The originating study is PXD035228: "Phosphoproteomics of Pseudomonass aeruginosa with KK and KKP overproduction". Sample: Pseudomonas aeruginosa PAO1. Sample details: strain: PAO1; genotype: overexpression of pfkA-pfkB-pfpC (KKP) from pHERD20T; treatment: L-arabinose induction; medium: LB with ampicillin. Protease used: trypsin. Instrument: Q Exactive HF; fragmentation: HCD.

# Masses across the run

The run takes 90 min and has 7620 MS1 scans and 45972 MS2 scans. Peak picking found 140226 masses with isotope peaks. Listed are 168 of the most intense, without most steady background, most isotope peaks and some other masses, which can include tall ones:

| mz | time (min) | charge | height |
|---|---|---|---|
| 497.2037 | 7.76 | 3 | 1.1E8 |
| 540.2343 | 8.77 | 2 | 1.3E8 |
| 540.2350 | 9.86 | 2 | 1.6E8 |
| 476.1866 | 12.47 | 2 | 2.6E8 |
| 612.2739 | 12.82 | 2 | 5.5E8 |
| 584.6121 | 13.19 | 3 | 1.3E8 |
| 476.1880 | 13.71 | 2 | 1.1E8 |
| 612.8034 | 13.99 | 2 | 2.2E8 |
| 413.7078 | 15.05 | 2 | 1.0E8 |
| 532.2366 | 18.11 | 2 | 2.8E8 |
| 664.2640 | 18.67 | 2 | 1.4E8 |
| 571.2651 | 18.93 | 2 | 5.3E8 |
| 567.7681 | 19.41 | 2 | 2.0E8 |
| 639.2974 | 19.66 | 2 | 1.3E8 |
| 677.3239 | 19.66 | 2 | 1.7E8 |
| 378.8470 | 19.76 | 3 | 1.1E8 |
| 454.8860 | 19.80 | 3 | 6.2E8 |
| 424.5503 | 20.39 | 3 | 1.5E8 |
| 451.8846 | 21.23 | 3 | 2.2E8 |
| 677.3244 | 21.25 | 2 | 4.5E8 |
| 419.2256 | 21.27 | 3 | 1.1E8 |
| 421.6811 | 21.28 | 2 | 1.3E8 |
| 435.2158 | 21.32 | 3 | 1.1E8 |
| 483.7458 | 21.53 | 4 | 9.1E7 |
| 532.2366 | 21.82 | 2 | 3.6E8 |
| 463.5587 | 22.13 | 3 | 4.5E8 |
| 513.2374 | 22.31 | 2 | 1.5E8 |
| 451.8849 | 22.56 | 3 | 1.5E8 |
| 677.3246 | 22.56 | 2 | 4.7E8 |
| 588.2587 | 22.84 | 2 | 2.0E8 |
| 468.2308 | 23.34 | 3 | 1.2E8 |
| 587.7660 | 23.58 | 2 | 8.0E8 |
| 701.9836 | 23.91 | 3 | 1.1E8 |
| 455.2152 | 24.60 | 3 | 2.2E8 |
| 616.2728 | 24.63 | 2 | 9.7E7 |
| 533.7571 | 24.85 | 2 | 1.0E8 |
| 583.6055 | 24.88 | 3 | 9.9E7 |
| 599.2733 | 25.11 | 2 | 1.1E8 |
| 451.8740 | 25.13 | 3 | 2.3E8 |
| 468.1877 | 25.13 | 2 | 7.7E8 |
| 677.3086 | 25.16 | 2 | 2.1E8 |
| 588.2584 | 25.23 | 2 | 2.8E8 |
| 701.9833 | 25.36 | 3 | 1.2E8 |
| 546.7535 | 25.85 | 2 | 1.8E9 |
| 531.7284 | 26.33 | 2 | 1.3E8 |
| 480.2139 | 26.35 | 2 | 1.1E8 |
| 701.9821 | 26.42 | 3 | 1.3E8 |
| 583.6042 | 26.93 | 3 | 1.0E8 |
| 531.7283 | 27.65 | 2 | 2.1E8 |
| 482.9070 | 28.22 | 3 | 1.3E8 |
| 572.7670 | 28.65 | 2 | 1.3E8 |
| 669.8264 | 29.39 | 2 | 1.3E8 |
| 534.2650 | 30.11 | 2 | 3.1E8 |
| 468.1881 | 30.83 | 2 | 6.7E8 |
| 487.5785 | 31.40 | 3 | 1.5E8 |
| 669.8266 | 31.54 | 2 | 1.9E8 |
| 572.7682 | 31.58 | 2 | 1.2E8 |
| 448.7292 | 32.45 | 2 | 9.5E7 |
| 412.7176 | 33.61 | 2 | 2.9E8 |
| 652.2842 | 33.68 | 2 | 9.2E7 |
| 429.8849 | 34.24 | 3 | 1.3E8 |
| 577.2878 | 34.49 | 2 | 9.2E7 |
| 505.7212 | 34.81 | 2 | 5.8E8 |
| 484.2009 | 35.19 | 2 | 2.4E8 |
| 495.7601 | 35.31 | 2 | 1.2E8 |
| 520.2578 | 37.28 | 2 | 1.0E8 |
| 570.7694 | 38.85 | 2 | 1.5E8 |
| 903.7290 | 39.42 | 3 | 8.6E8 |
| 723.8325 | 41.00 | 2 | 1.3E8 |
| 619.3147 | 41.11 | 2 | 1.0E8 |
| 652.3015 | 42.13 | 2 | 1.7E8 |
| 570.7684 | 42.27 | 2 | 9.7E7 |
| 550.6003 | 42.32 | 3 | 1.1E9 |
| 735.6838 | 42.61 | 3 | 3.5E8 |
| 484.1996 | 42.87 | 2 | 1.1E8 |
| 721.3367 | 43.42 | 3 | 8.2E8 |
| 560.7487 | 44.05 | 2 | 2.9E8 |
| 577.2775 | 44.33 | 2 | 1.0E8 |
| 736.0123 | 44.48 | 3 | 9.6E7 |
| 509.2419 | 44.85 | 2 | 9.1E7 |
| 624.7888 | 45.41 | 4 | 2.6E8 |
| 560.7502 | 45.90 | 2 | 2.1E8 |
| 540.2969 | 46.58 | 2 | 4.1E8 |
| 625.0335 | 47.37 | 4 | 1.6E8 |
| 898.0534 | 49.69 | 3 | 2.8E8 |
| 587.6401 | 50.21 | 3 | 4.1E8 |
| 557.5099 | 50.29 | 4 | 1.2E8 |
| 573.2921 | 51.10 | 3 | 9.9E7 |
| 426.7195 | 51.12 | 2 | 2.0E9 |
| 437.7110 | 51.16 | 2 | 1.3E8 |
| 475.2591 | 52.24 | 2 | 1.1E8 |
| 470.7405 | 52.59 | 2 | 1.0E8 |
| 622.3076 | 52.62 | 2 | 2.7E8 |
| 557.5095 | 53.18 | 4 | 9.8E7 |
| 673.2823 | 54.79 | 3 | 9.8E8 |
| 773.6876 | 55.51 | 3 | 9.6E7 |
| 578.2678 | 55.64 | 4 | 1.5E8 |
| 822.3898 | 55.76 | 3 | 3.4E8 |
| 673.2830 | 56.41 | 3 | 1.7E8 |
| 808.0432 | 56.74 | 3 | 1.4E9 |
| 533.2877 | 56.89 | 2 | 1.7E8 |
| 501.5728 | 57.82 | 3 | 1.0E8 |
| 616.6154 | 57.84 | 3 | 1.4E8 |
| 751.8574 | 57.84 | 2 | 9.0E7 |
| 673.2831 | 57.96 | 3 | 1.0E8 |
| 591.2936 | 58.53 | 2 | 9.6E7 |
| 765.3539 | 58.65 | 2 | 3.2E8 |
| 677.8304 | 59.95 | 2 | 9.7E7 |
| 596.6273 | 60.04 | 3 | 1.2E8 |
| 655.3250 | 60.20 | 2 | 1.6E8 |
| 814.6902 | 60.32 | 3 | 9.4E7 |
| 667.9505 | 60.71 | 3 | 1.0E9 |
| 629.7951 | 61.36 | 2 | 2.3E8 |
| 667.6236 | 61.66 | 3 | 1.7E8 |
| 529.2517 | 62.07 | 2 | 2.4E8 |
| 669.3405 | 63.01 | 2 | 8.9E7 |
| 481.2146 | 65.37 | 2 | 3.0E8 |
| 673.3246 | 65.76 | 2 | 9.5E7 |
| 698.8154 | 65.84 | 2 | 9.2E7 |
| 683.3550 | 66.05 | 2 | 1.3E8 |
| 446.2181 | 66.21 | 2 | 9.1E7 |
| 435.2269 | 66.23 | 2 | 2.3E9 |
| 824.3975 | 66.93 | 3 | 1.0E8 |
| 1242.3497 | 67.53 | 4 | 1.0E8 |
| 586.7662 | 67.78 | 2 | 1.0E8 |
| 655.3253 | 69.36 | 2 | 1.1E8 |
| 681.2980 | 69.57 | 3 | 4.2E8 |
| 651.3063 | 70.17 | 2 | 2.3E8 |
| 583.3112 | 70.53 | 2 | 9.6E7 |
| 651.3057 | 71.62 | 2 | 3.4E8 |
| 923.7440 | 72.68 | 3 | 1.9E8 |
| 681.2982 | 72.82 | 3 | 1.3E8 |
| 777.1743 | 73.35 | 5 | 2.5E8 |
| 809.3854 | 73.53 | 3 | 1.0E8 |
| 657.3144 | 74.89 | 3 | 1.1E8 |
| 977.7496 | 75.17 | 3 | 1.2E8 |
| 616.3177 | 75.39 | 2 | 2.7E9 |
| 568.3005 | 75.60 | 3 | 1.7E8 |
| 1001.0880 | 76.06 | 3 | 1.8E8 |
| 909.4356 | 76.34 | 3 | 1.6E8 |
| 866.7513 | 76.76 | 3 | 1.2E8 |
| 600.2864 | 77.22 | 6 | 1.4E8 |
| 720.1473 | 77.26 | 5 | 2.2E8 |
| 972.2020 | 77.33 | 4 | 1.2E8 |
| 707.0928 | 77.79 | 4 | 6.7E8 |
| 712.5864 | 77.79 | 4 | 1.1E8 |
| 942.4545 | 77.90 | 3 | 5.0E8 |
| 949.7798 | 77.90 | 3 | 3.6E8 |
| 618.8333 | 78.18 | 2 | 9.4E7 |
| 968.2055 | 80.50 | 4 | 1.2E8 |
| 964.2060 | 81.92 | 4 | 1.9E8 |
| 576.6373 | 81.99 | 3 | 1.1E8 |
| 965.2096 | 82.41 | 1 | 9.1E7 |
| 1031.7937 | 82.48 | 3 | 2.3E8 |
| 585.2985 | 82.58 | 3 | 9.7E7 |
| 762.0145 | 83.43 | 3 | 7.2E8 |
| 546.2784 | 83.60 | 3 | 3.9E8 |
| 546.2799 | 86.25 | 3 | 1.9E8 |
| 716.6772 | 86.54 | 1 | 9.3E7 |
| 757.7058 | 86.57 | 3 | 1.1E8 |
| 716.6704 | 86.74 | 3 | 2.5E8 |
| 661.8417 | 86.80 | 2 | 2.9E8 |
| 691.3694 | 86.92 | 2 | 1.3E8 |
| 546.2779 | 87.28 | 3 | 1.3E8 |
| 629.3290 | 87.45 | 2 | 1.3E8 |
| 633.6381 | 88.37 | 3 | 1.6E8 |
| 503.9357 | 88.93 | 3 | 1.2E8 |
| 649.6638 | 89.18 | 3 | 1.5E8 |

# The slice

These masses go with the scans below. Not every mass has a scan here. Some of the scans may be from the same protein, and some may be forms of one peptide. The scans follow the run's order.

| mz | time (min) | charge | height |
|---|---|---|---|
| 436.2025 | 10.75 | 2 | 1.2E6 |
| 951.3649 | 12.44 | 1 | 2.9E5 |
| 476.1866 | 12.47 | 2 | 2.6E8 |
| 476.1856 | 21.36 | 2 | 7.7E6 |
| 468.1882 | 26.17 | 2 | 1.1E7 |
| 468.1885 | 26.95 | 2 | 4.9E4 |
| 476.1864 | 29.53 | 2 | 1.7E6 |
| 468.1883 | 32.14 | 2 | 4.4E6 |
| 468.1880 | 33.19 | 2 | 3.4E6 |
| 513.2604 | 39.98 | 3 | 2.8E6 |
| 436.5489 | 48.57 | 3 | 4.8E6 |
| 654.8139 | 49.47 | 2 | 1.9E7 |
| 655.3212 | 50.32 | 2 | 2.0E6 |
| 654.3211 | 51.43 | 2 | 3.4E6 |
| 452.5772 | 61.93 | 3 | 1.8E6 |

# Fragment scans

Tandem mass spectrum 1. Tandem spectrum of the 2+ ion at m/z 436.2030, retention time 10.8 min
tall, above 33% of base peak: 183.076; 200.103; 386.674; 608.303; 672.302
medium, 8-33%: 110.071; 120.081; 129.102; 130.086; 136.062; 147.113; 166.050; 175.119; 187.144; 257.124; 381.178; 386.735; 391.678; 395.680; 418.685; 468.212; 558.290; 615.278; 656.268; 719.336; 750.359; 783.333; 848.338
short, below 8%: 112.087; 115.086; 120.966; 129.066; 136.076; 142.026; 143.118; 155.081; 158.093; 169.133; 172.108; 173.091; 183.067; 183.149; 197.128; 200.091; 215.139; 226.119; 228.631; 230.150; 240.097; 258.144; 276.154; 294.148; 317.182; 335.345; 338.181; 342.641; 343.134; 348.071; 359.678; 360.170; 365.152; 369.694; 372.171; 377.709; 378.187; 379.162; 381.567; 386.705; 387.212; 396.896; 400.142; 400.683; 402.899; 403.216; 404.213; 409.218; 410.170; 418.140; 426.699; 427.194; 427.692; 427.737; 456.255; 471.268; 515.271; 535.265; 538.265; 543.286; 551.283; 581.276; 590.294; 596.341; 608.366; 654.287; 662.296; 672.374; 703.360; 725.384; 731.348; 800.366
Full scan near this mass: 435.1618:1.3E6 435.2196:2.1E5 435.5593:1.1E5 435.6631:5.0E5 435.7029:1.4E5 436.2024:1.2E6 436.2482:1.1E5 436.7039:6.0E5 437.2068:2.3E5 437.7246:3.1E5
Peptide: AQGFSSM[+15.9949]K (near certain, 99%)
Matched peaks: F immonium = 120.081, y1-H2O = 129.102, y1-NH3 = 130.086, y1 = 147.113, a2 = 172.108, b2-NH3 = 183.076, b2 = 200.103, y2-CH4SO = 230.150, b3-NH3 = 240.097, b3 = 257.124, y2 = 294.148, y3-CH4SO = 317.182, int GFSS = 379.162, y3 = 381.178, y7-H2O++ = 391.678, y7++ = 400.683, y4-CH4SO = 404.213, precursor-H2O++ = 427.194, precursor-NH3++ = 427.692, y4 = 468.212, y5-CH4SO = 551.283, y6-CH4SO = 608.303, y5 = 615.278, y6-H2O = 654.287, y6 = 672.302, y7-NH3 = 783.333, y7 = 800.366

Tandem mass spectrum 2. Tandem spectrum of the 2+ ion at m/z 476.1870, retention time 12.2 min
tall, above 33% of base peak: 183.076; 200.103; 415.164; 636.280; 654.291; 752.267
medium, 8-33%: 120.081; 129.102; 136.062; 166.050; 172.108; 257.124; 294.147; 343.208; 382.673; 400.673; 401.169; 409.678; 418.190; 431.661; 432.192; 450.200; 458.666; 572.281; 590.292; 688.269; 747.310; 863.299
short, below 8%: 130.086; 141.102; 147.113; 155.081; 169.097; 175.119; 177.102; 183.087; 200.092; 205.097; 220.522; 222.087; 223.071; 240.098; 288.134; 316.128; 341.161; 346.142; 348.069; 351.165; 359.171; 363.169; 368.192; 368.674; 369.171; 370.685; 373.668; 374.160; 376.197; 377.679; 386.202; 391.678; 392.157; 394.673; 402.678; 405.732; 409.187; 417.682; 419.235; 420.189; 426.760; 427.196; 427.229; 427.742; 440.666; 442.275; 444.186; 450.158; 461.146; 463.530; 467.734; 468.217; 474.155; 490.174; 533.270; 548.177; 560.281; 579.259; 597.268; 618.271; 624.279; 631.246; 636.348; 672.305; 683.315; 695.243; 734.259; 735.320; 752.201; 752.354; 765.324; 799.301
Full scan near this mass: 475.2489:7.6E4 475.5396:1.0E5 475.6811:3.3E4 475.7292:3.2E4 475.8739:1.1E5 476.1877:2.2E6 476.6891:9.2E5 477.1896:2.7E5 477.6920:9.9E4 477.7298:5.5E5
Compared with scan 1, the neutral mass is about 79.97 Da heavier. The peaks in common include that scan's b2, b3, y1 and y2. Shifted by that mass, divided by the ion's charge: scan 1's y3 to 461.146, y4 to 548.177, y5 to 695.243, y6 to 752.267, y7++ to 440.666.
Peptide: AQGFSS[+79.9663]M[+15.9949]K (near certain, 98%)
Matched peaks: F immonium = 120.081, y1-H2O = 129.102, y1-NH3 = 130.086, y1 = 147.113, a2 = 172.108, int GF-CO = 177.102, b2-NH3 = 183.076, b2 = 200.103, int GF = 205.097, b3-NH3 = 240.098, b3 = 257.124, y2 = 294.147, y3-H3PO4 = 363.169, y7-H3PO4++ = 391.678, int QGFS = 420.189, precursor-H3PO4++ = 427.196, y7-H2O++ = 431.661, y7++ = 440.666, precursor-CH4SO++ = 444.186, y4-H3PO4 = 450.200, y3 = 461.146, y4 = 548.177, y5-H3PO4 = 597.268, y5-CH4SO = 631.246, y6-H3PO4 = 654.291, y6-CH4SO = 688.269, y5 = 695.243, y6-H2O = 734.259, y6 = 752.267, y7-NH3 = 863.299

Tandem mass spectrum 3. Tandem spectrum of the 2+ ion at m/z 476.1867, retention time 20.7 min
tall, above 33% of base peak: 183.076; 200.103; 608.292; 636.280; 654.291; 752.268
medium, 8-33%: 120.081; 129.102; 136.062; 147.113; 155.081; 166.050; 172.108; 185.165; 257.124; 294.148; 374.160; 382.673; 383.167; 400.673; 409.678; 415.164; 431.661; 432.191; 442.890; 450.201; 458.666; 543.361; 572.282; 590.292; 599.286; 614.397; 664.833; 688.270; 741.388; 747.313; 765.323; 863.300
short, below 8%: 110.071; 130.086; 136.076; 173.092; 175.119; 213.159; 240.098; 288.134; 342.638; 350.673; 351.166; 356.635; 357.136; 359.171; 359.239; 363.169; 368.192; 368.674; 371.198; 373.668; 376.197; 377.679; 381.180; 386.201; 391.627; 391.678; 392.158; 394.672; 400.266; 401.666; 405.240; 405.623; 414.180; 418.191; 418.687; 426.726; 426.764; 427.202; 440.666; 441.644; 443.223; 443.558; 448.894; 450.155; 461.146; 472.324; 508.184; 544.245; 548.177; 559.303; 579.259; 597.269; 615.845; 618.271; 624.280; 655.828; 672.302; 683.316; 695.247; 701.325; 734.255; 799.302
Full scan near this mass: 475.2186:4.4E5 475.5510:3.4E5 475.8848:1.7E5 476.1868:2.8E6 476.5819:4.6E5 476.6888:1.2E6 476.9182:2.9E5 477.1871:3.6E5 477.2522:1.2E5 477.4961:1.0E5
The same precursor as scan 2, but 8 min later. Shared peaks include that scan's b3, y1, y2, y3, y4, y5, y6 and y7++.
Peptide: AQGFSS[+79.9663]M[+15.9949]K (likely, 80%) / AQGFS[+79.9663]SM[+15.9949]K (long shot, 20%)
Matched peaks under the best match: F immonium = 120.081, y1-H2O = 129.102, y1-NH3 = 130.086, y1 = 147.113, a2 = 172.108, b2-NH3 = 183.076, b2 = 200.103, b3-NH3 = 240.098, b3 = 257.124, y2 = 294.148, y3-H3PO4 = 363.169, y7-H3PO4++ = 391.678, y7-H2O++ = 431.661, y7++ = 440.666, y4-H3PO4 = 450.201, y3 = 461.146, y4 = 548.177, y5-H3PO4 = 597.269, y6-H3PO4 = 654.291, y6-CH4SO = 688.270, y5 = 695.247, y6-H2O = 734.255, y6 = 752.268, y7-NH3 = 863.300

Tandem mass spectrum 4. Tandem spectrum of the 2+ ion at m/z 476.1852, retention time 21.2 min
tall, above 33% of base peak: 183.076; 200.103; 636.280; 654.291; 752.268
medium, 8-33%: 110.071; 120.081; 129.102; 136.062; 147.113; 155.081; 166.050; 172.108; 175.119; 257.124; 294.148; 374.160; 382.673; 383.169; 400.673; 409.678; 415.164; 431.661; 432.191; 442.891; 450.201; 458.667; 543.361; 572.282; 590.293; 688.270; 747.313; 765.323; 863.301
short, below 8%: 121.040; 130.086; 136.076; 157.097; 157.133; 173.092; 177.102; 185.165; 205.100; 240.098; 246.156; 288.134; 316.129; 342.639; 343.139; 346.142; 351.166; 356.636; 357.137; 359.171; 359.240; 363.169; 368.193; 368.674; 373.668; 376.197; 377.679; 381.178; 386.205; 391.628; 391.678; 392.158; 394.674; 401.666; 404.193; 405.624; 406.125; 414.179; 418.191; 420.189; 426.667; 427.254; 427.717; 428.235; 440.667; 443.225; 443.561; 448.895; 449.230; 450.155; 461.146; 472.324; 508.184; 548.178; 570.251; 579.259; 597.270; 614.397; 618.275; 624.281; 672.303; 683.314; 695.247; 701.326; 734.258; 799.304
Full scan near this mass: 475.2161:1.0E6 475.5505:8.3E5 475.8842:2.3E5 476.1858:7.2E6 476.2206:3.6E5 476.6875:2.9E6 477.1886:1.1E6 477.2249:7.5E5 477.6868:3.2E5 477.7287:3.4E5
The same precursor as scan 2, but 9 min later. Shared peaks include that scan's b3, y1, y2, y3, y4, y5, y6 and y7++.
Peptide: AQGFSS[+79.9663]M[+15.9949]K (very likely, 85%) / AQGFS[+79.9663]SM[+15.9949]K (long shot, 10%)
Matched peaks under the best match: F immonium = 120.081, y1-H2O = 129.102, y1-NH3 = 130.086, y1 = 147.113, a2 = 172.108, b2-NH3 = 183.076, b2 = 200.103, b3-NH3 = 240.098, b3 = 257.124, y2 = 294.148, y3-H3PO4 = 363.169, a4 = 376.197, y7-H3PO4++ = 391.678, b4 = 404.193, int QGFS = 420.189, y7-H2O++ = 431.661, y7++ = 440.667, y4-H3PO4 = 450.201, y3 = 461.146, y4 = 548.178, y5-H3PO4 = 597.270, y6-H3PO4 = 654.291, y6-CH4SO = 688.270, y5 = 695.247, y6-H2O = 734.258, y6 = 752.268, y7-NH3 = 863.301

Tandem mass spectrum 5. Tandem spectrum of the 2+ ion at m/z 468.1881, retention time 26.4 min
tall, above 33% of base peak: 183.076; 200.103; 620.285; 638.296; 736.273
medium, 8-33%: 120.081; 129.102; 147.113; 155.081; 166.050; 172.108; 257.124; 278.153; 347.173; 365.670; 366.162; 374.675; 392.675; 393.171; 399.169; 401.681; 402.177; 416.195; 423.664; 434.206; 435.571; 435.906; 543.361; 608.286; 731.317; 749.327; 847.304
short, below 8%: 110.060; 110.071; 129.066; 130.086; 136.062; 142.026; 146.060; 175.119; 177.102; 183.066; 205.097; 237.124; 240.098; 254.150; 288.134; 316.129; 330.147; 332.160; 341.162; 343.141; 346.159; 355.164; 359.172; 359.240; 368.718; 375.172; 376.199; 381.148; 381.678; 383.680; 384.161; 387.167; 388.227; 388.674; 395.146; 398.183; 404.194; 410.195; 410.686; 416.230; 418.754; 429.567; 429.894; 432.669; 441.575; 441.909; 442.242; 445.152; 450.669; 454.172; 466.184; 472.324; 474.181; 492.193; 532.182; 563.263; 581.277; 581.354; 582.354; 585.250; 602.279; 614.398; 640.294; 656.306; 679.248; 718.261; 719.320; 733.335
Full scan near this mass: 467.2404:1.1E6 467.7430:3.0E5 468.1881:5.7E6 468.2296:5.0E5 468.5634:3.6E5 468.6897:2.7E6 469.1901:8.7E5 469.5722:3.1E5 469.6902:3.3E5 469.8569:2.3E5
Against scan 4, this peptide measures about 15.99 Da lighter. Shared peaks include that scan's b2, b3, b4 and y1. Moved by the same mass: that scan's y2 to 278.153, y3 to 445.152, y4 to 532.182, y5 to 679.248, y6 to 736.273.
Peptide: AQGFSS[+79.9663]MK (near certain, 98%)
Matched peaks: F immonium = 120.081, y1-H2O = 129.102, y1-NH3 = 130.086, y1 = 147.113, a2 = 172.108, int GF-CO = 177.102, b2-NH3 = 183.076, b2 = 200.103, int GF = 205.097, b3-NH3 = 240.098, b3 = 257.124, y2 = 278.153, y3-H3PO4 = 347.173, a4 = 376.199, y7-H3PO4++ = 383.680, b4-NH3 = 387.167, b4 = 404.194, y7-H2O++ = 423.664, y7++ = 432.669, y4-H3PO4 = 434.206, y3 = 445.152, y4 = 532.182, y5-H3PO4 = 581.277, y6-H3PO4 = 638.296, y5 = 679.248, y6-H2O = 718.261, y6 = 736.273, y7-NH3 = 847.304

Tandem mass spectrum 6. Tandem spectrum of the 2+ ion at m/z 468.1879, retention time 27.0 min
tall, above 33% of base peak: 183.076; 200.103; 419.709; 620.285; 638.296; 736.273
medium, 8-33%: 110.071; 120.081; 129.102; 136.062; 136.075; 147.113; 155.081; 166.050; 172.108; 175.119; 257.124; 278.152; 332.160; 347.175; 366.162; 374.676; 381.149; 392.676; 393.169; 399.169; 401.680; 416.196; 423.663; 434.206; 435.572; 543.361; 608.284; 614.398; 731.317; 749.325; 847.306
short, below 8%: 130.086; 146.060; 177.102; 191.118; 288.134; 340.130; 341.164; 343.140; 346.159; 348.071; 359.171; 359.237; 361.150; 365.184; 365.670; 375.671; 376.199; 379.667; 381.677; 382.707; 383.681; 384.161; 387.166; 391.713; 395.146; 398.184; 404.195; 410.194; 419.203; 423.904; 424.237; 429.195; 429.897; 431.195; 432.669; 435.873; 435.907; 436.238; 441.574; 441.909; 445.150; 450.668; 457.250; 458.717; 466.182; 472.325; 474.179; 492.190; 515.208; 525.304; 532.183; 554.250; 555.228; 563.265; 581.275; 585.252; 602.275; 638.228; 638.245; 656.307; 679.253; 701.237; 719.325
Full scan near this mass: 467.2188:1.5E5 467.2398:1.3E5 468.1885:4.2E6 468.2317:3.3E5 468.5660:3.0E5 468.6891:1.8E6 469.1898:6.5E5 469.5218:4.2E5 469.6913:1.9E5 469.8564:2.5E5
Same precursor as scan 5. Recurring here: scan 5's b4, y1, y2, y3, y4, y5, y6 and y7++.
Peptide: AQGFSS[+79.9663]MK (likely, 80%) / AQGFS[+79.9663]SMK (long shot, 20%)
Matched peaks under the best match: F immonium = 120.081, y1-H2O = 129.102, y1-NH3 = 130.086, y1 = 147.113, a2 = 172.108, b2-NH3 = 183.076, b2 = 200.103, b3 = 257.124, y2 = 278.152, y5++ = 340.130, y3-H3PO4 = 347.175, a4 = 376.199, y7-H3PO4++ = 383.681, b4-NH3 = 387.166, b4 = 404.195, precursor-H3PO4++ = 419.203, y7-H2O++ = 423.663, y7++ = 432.669, y4-H3PO4 = 434.206, y3 = 445.150, y4 = 532.183, y5-H3PO4 = 581.275, y6-H3PO4 = 638.296, y5 = 679.253, y6 = 736.273, y7-NH3 = 847.306

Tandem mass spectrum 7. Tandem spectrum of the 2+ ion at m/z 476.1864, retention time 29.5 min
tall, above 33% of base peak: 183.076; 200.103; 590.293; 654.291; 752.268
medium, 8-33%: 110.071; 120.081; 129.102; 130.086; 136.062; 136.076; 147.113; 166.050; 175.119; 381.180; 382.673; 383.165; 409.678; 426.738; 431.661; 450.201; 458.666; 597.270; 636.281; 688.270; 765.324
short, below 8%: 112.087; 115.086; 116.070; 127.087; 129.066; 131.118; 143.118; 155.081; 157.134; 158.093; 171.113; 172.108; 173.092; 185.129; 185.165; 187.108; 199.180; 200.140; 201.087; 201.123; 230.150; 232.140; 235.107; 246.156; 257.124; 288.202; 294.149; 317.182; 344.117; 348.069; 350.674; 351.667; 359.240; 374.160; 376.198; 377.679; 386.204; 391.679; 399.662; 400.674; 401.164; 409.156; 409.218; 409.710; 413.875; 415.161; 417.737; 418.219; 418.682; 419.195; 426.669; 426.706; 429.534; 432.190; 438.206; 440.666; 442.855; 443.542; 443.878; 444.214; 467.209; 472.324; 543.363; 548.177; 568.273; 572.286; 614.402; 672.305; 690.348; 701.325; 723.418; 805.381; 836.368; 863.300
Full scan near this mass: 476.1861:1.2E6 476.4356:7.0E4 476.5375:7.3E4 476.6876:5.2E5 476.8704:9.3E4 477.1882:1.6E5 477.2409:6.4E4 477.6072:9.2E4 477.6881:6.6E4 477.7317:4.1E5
The same precursor as scan 2, but 17 min later. A modification may sit on another residue here, which would move the fragments between the two sites. Recurring here: scan 2's b2, b3, y1, y2, y4, y6 and y7++.
Peptide: AQGFS[+79.9663]SM[+15.9949]K (near certain, 98%)
Matched peaks: F immonium = 120.081, y1-H2O = 129.102, y1-NH3 = 130.086, y1 = 147.113, a2 = 172.108, b2-NH3 = 183.076, b2 = 200.103, y2-CH4SO = 230.150, b3 = 257.124, y2 = 294.149, y3-CH4SO = 317.182, y3 = 381.180, y7-H3PO4++ = 391.679, y7-H2O++ = 431.661, y7++ = 440.666, y4-H3PO4 = 450.201, y4 = 548.177, y5-H3PO4 = 597.270, y6-H3PO4 = 654.291, y6-CH4SO = 688.270, y6 = 752.268, y7-NH3 = 863.300

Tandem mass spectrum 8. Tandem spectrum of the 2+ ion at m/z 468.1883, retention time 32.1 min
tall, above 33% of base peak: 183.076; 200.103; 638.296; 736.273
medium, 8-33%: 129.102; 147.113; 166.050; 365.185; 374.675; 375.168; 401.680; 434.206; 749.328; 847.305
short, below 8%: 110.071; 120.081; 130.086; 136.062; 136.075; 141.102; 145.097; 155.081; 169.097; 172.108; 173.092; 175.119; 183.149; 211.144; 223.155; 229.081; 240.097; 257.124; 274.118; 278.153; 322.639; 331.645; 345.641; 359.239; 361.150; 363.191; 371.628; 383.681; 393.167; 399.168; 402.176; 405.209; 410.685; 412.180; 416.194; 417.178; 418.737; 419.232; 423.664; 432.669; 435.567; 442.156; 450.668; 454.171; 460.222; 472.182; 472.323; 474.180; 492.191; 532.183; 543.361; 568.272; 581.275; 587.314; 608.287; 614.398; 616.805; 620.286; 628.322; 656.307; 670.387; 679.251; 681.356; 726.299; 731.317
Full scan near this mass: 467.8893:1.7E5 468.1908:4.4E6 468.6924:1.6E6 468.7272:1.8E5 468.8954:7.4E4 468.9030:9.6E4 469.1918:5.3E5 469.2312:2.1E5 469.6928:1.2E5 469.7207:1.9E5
The same precursor as scan 5, but 6 min later. A modification may sit on another residue here, which would move the fragments between the two sites. Recurring here: that scan's b2, b3, y1, y2, y4, y5, y6 and y7++.
Peptide: AQGFS[+79.9663]SMK (very likely, 95%)
Matched peaks: F immonium = 120.081, y1-H2O = 129.102, y1-NH3 = 130.086, y1 = 147.113, a2 = 172.108, b2-NH3 = 183.076, b2 = 200.103, b3-NH3 = 240.097, b3 = 257.124, y2 = 278.153, y3 = 365.185, y7-H3PO4++ = 383.681, y7-H2O++ = 423.664, y7++ = 432.669, y4-H3PO4 = 434.206, y4 = 532.183, y5-H3PO4 = 581.275, y6-H3PO4 = 638.296, y5 = 679.251, y6 = 736.273, y7-NH3 = 847.305

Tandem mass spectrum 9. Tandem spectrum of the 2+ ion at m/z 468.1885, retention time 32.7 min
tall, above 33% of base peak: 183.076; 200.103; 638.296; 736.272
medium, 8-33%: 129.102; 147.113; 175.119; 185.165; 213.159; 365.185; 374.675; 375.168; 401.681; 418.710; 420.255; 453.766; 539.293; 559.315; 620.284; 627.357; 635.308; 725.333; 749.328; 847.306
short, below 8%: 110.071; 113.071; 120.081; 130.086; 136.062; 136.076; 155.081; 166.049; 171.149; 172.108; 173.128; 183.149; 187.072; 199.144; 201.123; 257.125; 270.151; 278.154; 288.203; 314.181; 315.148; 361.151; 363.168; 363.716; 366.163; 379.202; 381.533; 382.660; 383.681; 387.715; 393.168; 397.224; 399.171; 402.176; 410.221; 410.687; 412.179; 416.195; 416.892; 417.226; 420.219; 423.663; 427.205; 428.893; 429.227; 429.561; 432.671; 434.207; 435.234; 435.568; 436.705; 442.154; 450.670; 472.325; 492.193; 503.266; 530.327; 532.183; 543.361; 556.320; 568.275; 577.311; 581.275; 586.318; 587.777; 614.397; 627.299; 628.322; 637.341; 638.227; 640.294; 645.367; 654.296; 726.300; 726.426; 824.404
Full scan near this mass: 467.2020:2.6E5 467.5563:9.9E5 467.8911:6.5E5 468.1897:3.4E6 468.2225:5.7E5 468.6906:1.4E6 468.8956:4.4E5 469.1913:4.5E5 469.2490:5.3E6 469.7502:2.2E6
The same precursor as scan 8. Shared peaks include scan 8's b2, b3, y1, y2, y3, y4, y6 and y7++.
Peptide: AQGFS[+79.9663]SMK (very likely, 95%)
Matched peaks: F immonium = 120.081, y1-H2O = 129.102, y1-NH3 = 130.086, y1 = 147.113, a2 = 172.108, b2-NH3 = 183.076, b2 = 200.103, b3 = 257.125, y2 = 278.154, y3 = 365.185, y7-H3PO4++ = 383.681, y7-H2O++ = 423.663, y7++ = 432.671, y4-H3PO4 = 434.207, y4 = 532.183, y5-H3PO4 = 581.275, y6-H3PO4 = 638.296, y6 = 736.272, y7-NH3 = 847.306

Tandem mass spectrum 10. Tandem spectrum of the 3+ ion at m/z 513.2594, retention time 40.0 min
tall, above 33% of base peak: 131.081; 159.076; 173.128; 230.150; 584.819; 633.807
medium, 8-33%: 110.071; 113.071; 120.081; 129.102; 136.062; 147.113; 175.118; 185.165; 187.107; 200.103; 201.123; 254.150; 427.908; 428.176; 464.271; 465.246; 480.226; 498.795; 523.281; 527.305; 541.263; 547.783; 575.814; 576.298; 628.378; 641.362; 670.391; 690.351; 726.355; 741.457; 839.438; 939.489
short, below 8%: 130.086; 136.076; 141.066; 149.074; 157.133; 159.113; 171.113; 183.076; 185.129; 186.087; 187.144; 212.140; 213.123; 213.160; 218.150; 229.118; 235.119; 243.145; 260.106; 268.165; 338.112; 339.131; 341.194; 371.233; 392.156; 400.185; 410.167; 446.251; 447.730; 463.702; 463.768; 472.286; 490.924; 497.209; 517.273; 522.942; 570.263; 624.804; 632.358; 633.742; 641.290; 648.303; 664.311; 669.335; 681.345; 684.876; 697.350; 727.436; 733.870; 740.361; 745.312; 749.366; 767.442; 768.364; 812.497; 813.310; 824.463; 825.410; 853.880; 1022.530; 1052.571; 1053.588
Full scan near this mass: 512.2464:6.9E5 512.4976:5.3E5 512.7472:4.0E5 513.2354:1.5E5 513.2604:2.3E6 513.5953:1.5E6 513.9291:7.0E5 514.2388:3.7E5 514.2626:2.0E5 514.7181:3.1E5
Peptide: ASIN[+0.9840]GPSALGVNKT[+79.9663]K (very likely, 90%)
Matched peaks: y1-H2O = 129.102, y1-NH3 = 130.086, a2 = 131.081, b2-H2O = 141.066, y1 = 147.113, int AL-CO = 157.133, b2 = 159.076, int LG = 171.113, int SI-CO = 173.128, int AL = 185.129, int SI = 201.123, int IN[+0.9840] = 229.118, y2-H3PO4 = 230.150, int NK = 243.145, b3-H2O = 254.150, y7-H3PO4++ = 371.233, y4-H3PO4 = 472.286, y10-H3PO4++ = 498.795, y11-H3PO4++ = 527.305, b6 = 541.263, y10++ = 547.783, y4 = 570.263, y11++ = 576.298, y12-H3PO4++ = 584.819, y12-H2O++ = 624.804, y6-H3PO4 = 628.378, y12++ = 633.807, y13-H3PO4++ = 641.362, y5 = 669.335, y13-H2O++ = 681.345, y14-H3PO4++ = 684.876, y13++ = 690.351, y6 = 726.355, y14++ = 733.870, y7-H3PO4 = 741.457, y8-H3PO4 = 812.497, y7 = 839.438

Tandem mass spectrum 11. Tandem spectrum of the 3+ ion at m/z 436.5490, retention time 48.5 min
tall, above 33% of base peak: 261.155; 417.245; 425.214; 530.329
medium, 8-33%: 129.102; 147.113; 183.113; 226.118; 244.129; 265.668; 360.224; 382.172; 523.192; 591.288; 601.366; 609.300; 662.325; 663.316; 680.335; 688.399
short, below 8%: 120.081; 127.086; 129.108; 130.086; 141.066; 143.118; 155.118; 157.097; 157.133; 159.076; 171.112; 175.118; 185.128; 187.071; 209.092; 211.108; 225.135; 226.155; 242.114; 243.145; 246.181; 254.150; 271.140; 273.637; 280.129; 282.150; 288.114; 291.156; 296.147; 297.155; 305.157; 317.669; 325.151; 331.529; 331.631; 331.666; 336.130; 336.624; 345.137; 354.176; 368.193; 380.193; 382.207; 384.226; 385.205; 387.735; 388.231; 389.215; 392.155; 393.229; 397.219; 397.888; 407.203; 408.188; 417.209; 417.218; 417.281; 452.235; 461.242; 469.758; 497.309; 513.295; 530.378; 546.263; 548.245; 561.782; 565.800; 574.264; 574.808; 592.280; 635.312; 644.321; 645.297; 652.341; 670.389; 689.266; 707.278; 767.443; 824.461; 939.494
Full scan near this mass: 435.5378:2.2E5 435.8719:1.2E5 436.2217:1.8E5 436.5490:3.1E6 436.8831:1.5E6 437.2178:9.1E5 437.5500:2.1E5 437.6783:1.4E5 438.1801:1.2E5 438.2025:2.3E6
Peptide: AS[+79.9663]INGPSALGVNK (near certain, 99%)
Matched peaks: y1-H2O = 129.102, y1-NH3 = 130.086, b2-H3PO4 = 141.066, int LG-CO = 143.118, y1 = 147.113, int GV = 157.097, int AL-CO = 157.133, int SA = 159.076, int LG = 171.112, int AL = 185.128, int GPS = 242.114, y2-H2O = 243.145, y2-NH3 = 244.129, b3-H3PO4 = 254.150, y2 = 261.155, y5++ = 265.668, int GVN = 271.140, y3 = 360.224, b4-H3PO4 = 368.193, int INGP = 382.207, y8-H2O++ = 384.226, y8++ = 393.229, y4 = 417.245, b5-H3PO4 = 425.214, y10-H2O++ = 469.758, b5 = 523.192, y5 = 530.329, y6 = 601.366, b7-H3PO4 = 609.300, y7-H2O = 670.389, b8-H3PO4 = 680.335, y7 = 688.399, b7-H2O = 689.266, b7 = 707.278, y8-H2O = 767.443, y9-H2O = 824.461, y10-NH3 = 939.494

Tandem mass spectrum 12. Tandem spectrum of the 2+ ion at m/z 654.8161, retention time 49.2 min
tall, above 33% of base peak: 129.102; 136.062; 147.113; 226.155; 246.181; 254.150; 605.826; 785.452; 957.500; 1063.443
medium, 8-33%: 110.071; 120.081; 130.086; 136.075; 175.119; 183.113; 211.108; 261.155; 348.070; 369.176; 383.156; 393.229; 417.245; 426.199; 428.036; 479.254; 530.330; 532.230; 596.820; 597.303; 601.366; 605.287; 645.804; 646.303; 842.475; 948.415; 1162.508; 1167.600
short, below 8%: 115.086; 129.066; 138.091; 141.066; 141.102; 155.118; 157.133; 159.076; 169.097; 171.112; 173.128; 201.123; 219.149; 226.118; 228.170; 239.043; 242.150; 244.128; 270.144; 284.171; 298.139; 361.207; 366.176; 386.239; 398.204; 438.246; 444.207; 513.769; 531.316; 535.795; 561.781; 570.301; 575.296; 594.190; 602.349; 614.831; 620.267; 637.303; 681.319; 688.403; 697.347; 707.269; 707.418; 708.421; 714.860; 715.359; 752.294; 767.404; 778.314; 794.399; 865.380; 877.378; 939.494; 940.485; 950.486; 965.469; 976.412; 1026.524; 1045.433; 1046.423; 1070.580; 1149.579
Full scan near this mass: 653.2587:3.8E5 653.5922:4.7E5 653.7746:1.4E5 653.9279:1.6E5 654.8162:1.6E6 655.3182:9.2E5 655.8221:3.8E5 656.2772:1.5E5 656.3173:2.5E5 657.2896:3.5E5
Compared with scan 11, this peptide measures about 0.99 Da heavier. The peaks in common include scan 11's y1, y2, y4, y5, y6, y7 and y8++.
Peptide: AS[+79.9663]IN[+0.9840]GPSALGVNK (very likely, 90%)
Matched peaks: y1-H2O = 129.102, y1-NH3 = 130.086, b2-H3PO4 = 141.066, y1 = 147.113, int SA = 159.076, int LG = 171.112, b2 = 239.043, int ALG = 242.150, y2-NH3 = 244.128, b3-H3PO4 = 254.150, y2 = 261.155, b4-H3PO4 = 369.176, y8++ = 393.229, y4 = 417.245, b5-H3PO4 = 426.199, y10++ = 479.254, y5 = 530.330, y11++ = 535.795, y12-H3PO4++ = 570.301, y6 = 601.366, precursor-H3PO4++ = 605.826, precursor-H2O++ = 645.804, precursor-NH3++ = 646.303, b8-H3PO4 = 681.319, y7 = 688.403, y8 = 785.452, b9-H3PO4 = 794.399, y9 = 842.475, y10-H2O = 939.494, b11-H3PO4 = 950.486, y10 = 957.500, y11 = 1070.580, b12 = 1162.508

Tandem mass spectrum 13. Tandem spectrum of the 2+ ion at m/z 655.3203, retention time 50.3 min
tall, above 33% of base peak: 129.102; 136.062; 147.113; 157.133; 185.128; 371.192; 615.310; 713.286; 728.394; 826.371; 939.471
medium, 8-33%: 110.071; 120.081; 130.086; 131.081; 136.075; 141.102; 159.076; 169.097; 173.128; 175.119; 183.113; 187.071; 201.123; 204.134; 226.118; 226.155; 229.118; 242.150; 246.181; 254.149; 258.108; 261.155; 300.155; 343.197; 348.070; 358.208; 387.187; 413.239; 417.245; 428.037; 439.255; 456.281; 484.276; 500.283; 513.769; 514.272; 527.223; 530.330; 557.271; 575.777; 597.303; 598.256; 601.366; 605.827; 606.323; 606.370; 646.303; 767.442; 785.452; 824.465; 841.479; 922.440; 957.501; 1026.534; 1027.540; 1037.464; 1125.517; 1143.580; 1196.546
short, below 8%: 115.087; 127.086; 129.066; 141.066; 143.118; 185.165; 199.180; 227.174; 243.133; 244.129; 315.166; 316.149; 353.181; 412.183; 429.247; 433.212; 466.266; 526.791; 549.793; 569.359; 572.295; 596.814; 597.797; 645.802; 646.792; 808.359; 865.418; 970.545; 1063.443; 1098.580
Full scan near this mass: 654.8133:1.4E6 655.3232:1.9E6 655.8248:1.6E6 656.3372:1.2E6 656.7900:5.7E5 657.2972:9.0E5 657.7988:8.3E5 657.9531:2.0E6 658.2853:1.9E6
Peptide: ASIN[+0.9840]GPS[+79.9663]ALGVNK picked at isotope +1 (very likely, 90%)
Matched peaks: y1-H2O = 129.102, y1-NH3 = 130.086, a2 = 131.081, b2-H2O = 141.066, y1 = 147.113, b2 = 159.076, int ALG = 242.150, y2-NH3 = 244.129, b3-H2O = 254.149, y2 = 261.155, int SIN[+0.9840] = 316.149, y3-NH3 = 343.197, b4 = 387.187, y4 = 417.245, y8++ = 433.212, y11-H3PO4++ = 526.791, y5 = 530.330, y11++ = 575.777, y6 = 601.366, precursor-H3PO4++ = 605.827, precursor-H3PO4++ isotope = 606.323, precursor-H2O++ = 645.802, precursor-NH3++ = 646.303, y8-H3PO4 = 767.442, y9-H3PO4 = 824.465, y8 = 865.418, y9 = 922.440, y10 = 1037.464

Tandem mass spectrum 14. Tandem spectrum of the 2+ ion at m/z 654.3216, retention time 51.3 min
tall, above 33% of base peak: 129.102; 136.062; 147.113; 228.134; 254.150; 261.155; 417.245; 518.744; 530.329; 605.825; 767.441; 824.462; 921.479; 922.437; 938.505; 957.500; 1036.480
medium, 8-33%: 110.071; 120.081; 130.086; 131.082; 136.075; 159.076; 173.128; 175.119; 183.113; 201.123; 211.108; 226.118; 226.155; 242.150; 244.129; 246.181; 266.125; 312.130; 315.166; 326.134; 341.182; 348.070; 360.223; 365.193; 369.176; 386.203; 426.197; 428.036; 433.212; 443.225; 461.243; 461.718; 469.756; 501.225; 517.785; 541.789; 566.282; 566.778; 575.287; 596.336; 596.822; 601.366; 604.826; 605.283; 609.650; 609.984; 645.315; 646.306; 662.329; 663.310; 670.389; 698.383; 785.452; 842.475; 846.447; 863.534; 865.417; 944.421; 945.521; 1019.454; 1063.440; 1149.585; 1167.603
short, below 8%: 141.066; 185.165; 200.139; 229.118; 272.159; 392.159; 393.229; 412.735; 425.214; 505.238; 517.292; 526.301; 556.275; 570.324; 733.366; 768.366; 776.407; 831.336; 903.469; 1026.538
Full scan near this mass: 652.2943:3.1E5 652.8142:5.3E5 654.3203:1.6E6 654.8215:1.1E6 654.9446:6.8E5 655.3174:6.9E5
The same neutral mass as scan 11, at another charge, but 3 min later. A modification may sit on another residue here, which would move the fragments between the two sites. Recurring here: that scan's y1, y2, y3, y4, y5 and y6.
Peptide: ASINGPS[+79.9663]ALGVNK (near certain, 99%)
Matched peaks: y1-H2O = 129.102, y1-NH3 = 130.086, a2 = 131.082, b2-H2O = 141.066, y1 = 147.113, b2 = 159.076, int SI-CO = 173.128, int SI-H2O = 183.113, int IN-CO = 200.139, int SI = 201.123, int IN = 228.134, int ALG = 242.150, y2-NH3 = 244.129, b3-H2O = 254.150, y2 = 261.155, b3 = 272.159, int SIN = 315.166, y3 = 360.223, b4-NH3 = 369.176, b4 = 386.203, y9-H3PO4++ = 412.735, y4 = 417.245, b5-H2O = 425.214, b5-NH3 = 426.197, y8++ = 433.212, b5 = 443.225, y9++ = 461.718, y10-H3PO4++ = 469.756, y10++ = 518.744, y11-H3PO4++ = 526.301, y5 = 530.329, y11-H2O++ = 566.282, y11-NH3++ = 566.778, y11++ = 575.287, y6 = 601.366, precursor-H2O++ = 645.315, y7-H3PO4 = 670.389, y8-H3PO4 = 767.441, y7 = 768.366, y9-H3PO4 = 824.462, y8 = 865.417, y9 = 922.437, y10-H3PO4 = 938.505, y10-NH3 = 1019.454, y10 = 1036.480

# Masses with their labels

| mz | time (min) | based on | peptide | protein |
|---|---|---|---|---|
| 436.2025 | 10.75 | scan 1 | AQGFSSM[+15.9949]K | oprG |
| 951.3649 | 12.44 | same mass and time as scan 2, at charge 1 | AQGFSS[+79.9663]M[+15.9949]K | oprG |
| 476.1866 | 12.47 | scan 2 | AQGFSS[+79.9663]M[+15.9949]K | oprG |
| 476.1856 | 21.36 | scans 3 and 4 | AQGFSS[+79.9663]M[+15.9949]K (site uncertain) | oprG |
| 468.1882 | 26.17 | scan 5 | AQGFSS[+79.9663]MK | oprG |
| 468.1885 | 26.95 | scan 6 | AQGFSS[+79.9663]MK (site uncertain) | oprG |
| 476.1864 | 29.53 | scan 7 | AQGFS[+79.9663]SM[+15.9949]K | oprG |
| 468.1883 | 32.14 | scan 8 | AQGFS[+79.9663]SMK | oprG |
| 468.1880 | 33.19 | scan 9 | AQGFS[+79.9663]SMK | oprG |
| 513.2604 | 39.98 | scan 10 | ASIN[+0.9840]GPSALGVNKT[+79.9663]K | oprG |
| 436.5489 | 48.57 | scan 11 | AS[+79.9663]INGPSALGVNK | oprG |
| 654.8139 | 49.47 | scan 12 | AS[+79.9663]IN[+0.9840]GPSALGVNK | oprG |
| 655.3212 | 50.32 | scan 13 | ASIN[+0.9840]GPS[+79.9663]ALGVNK picked at isotope +1 | oprG |
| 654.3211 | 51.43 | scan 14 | ASINGPS[+79.9663]ALGVNK | oprG |
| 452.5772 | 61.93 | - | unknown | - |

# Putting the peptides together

- Scans 1, 2, 3, 4, 5, 6, 7, 8, 9, 10, 11, 12, 13 and 14: 3 peptides of Outer membrane protein OprG (oprG, Q9HWW1). These scans cover residues 157-164 and 200-214 of its 232 residues.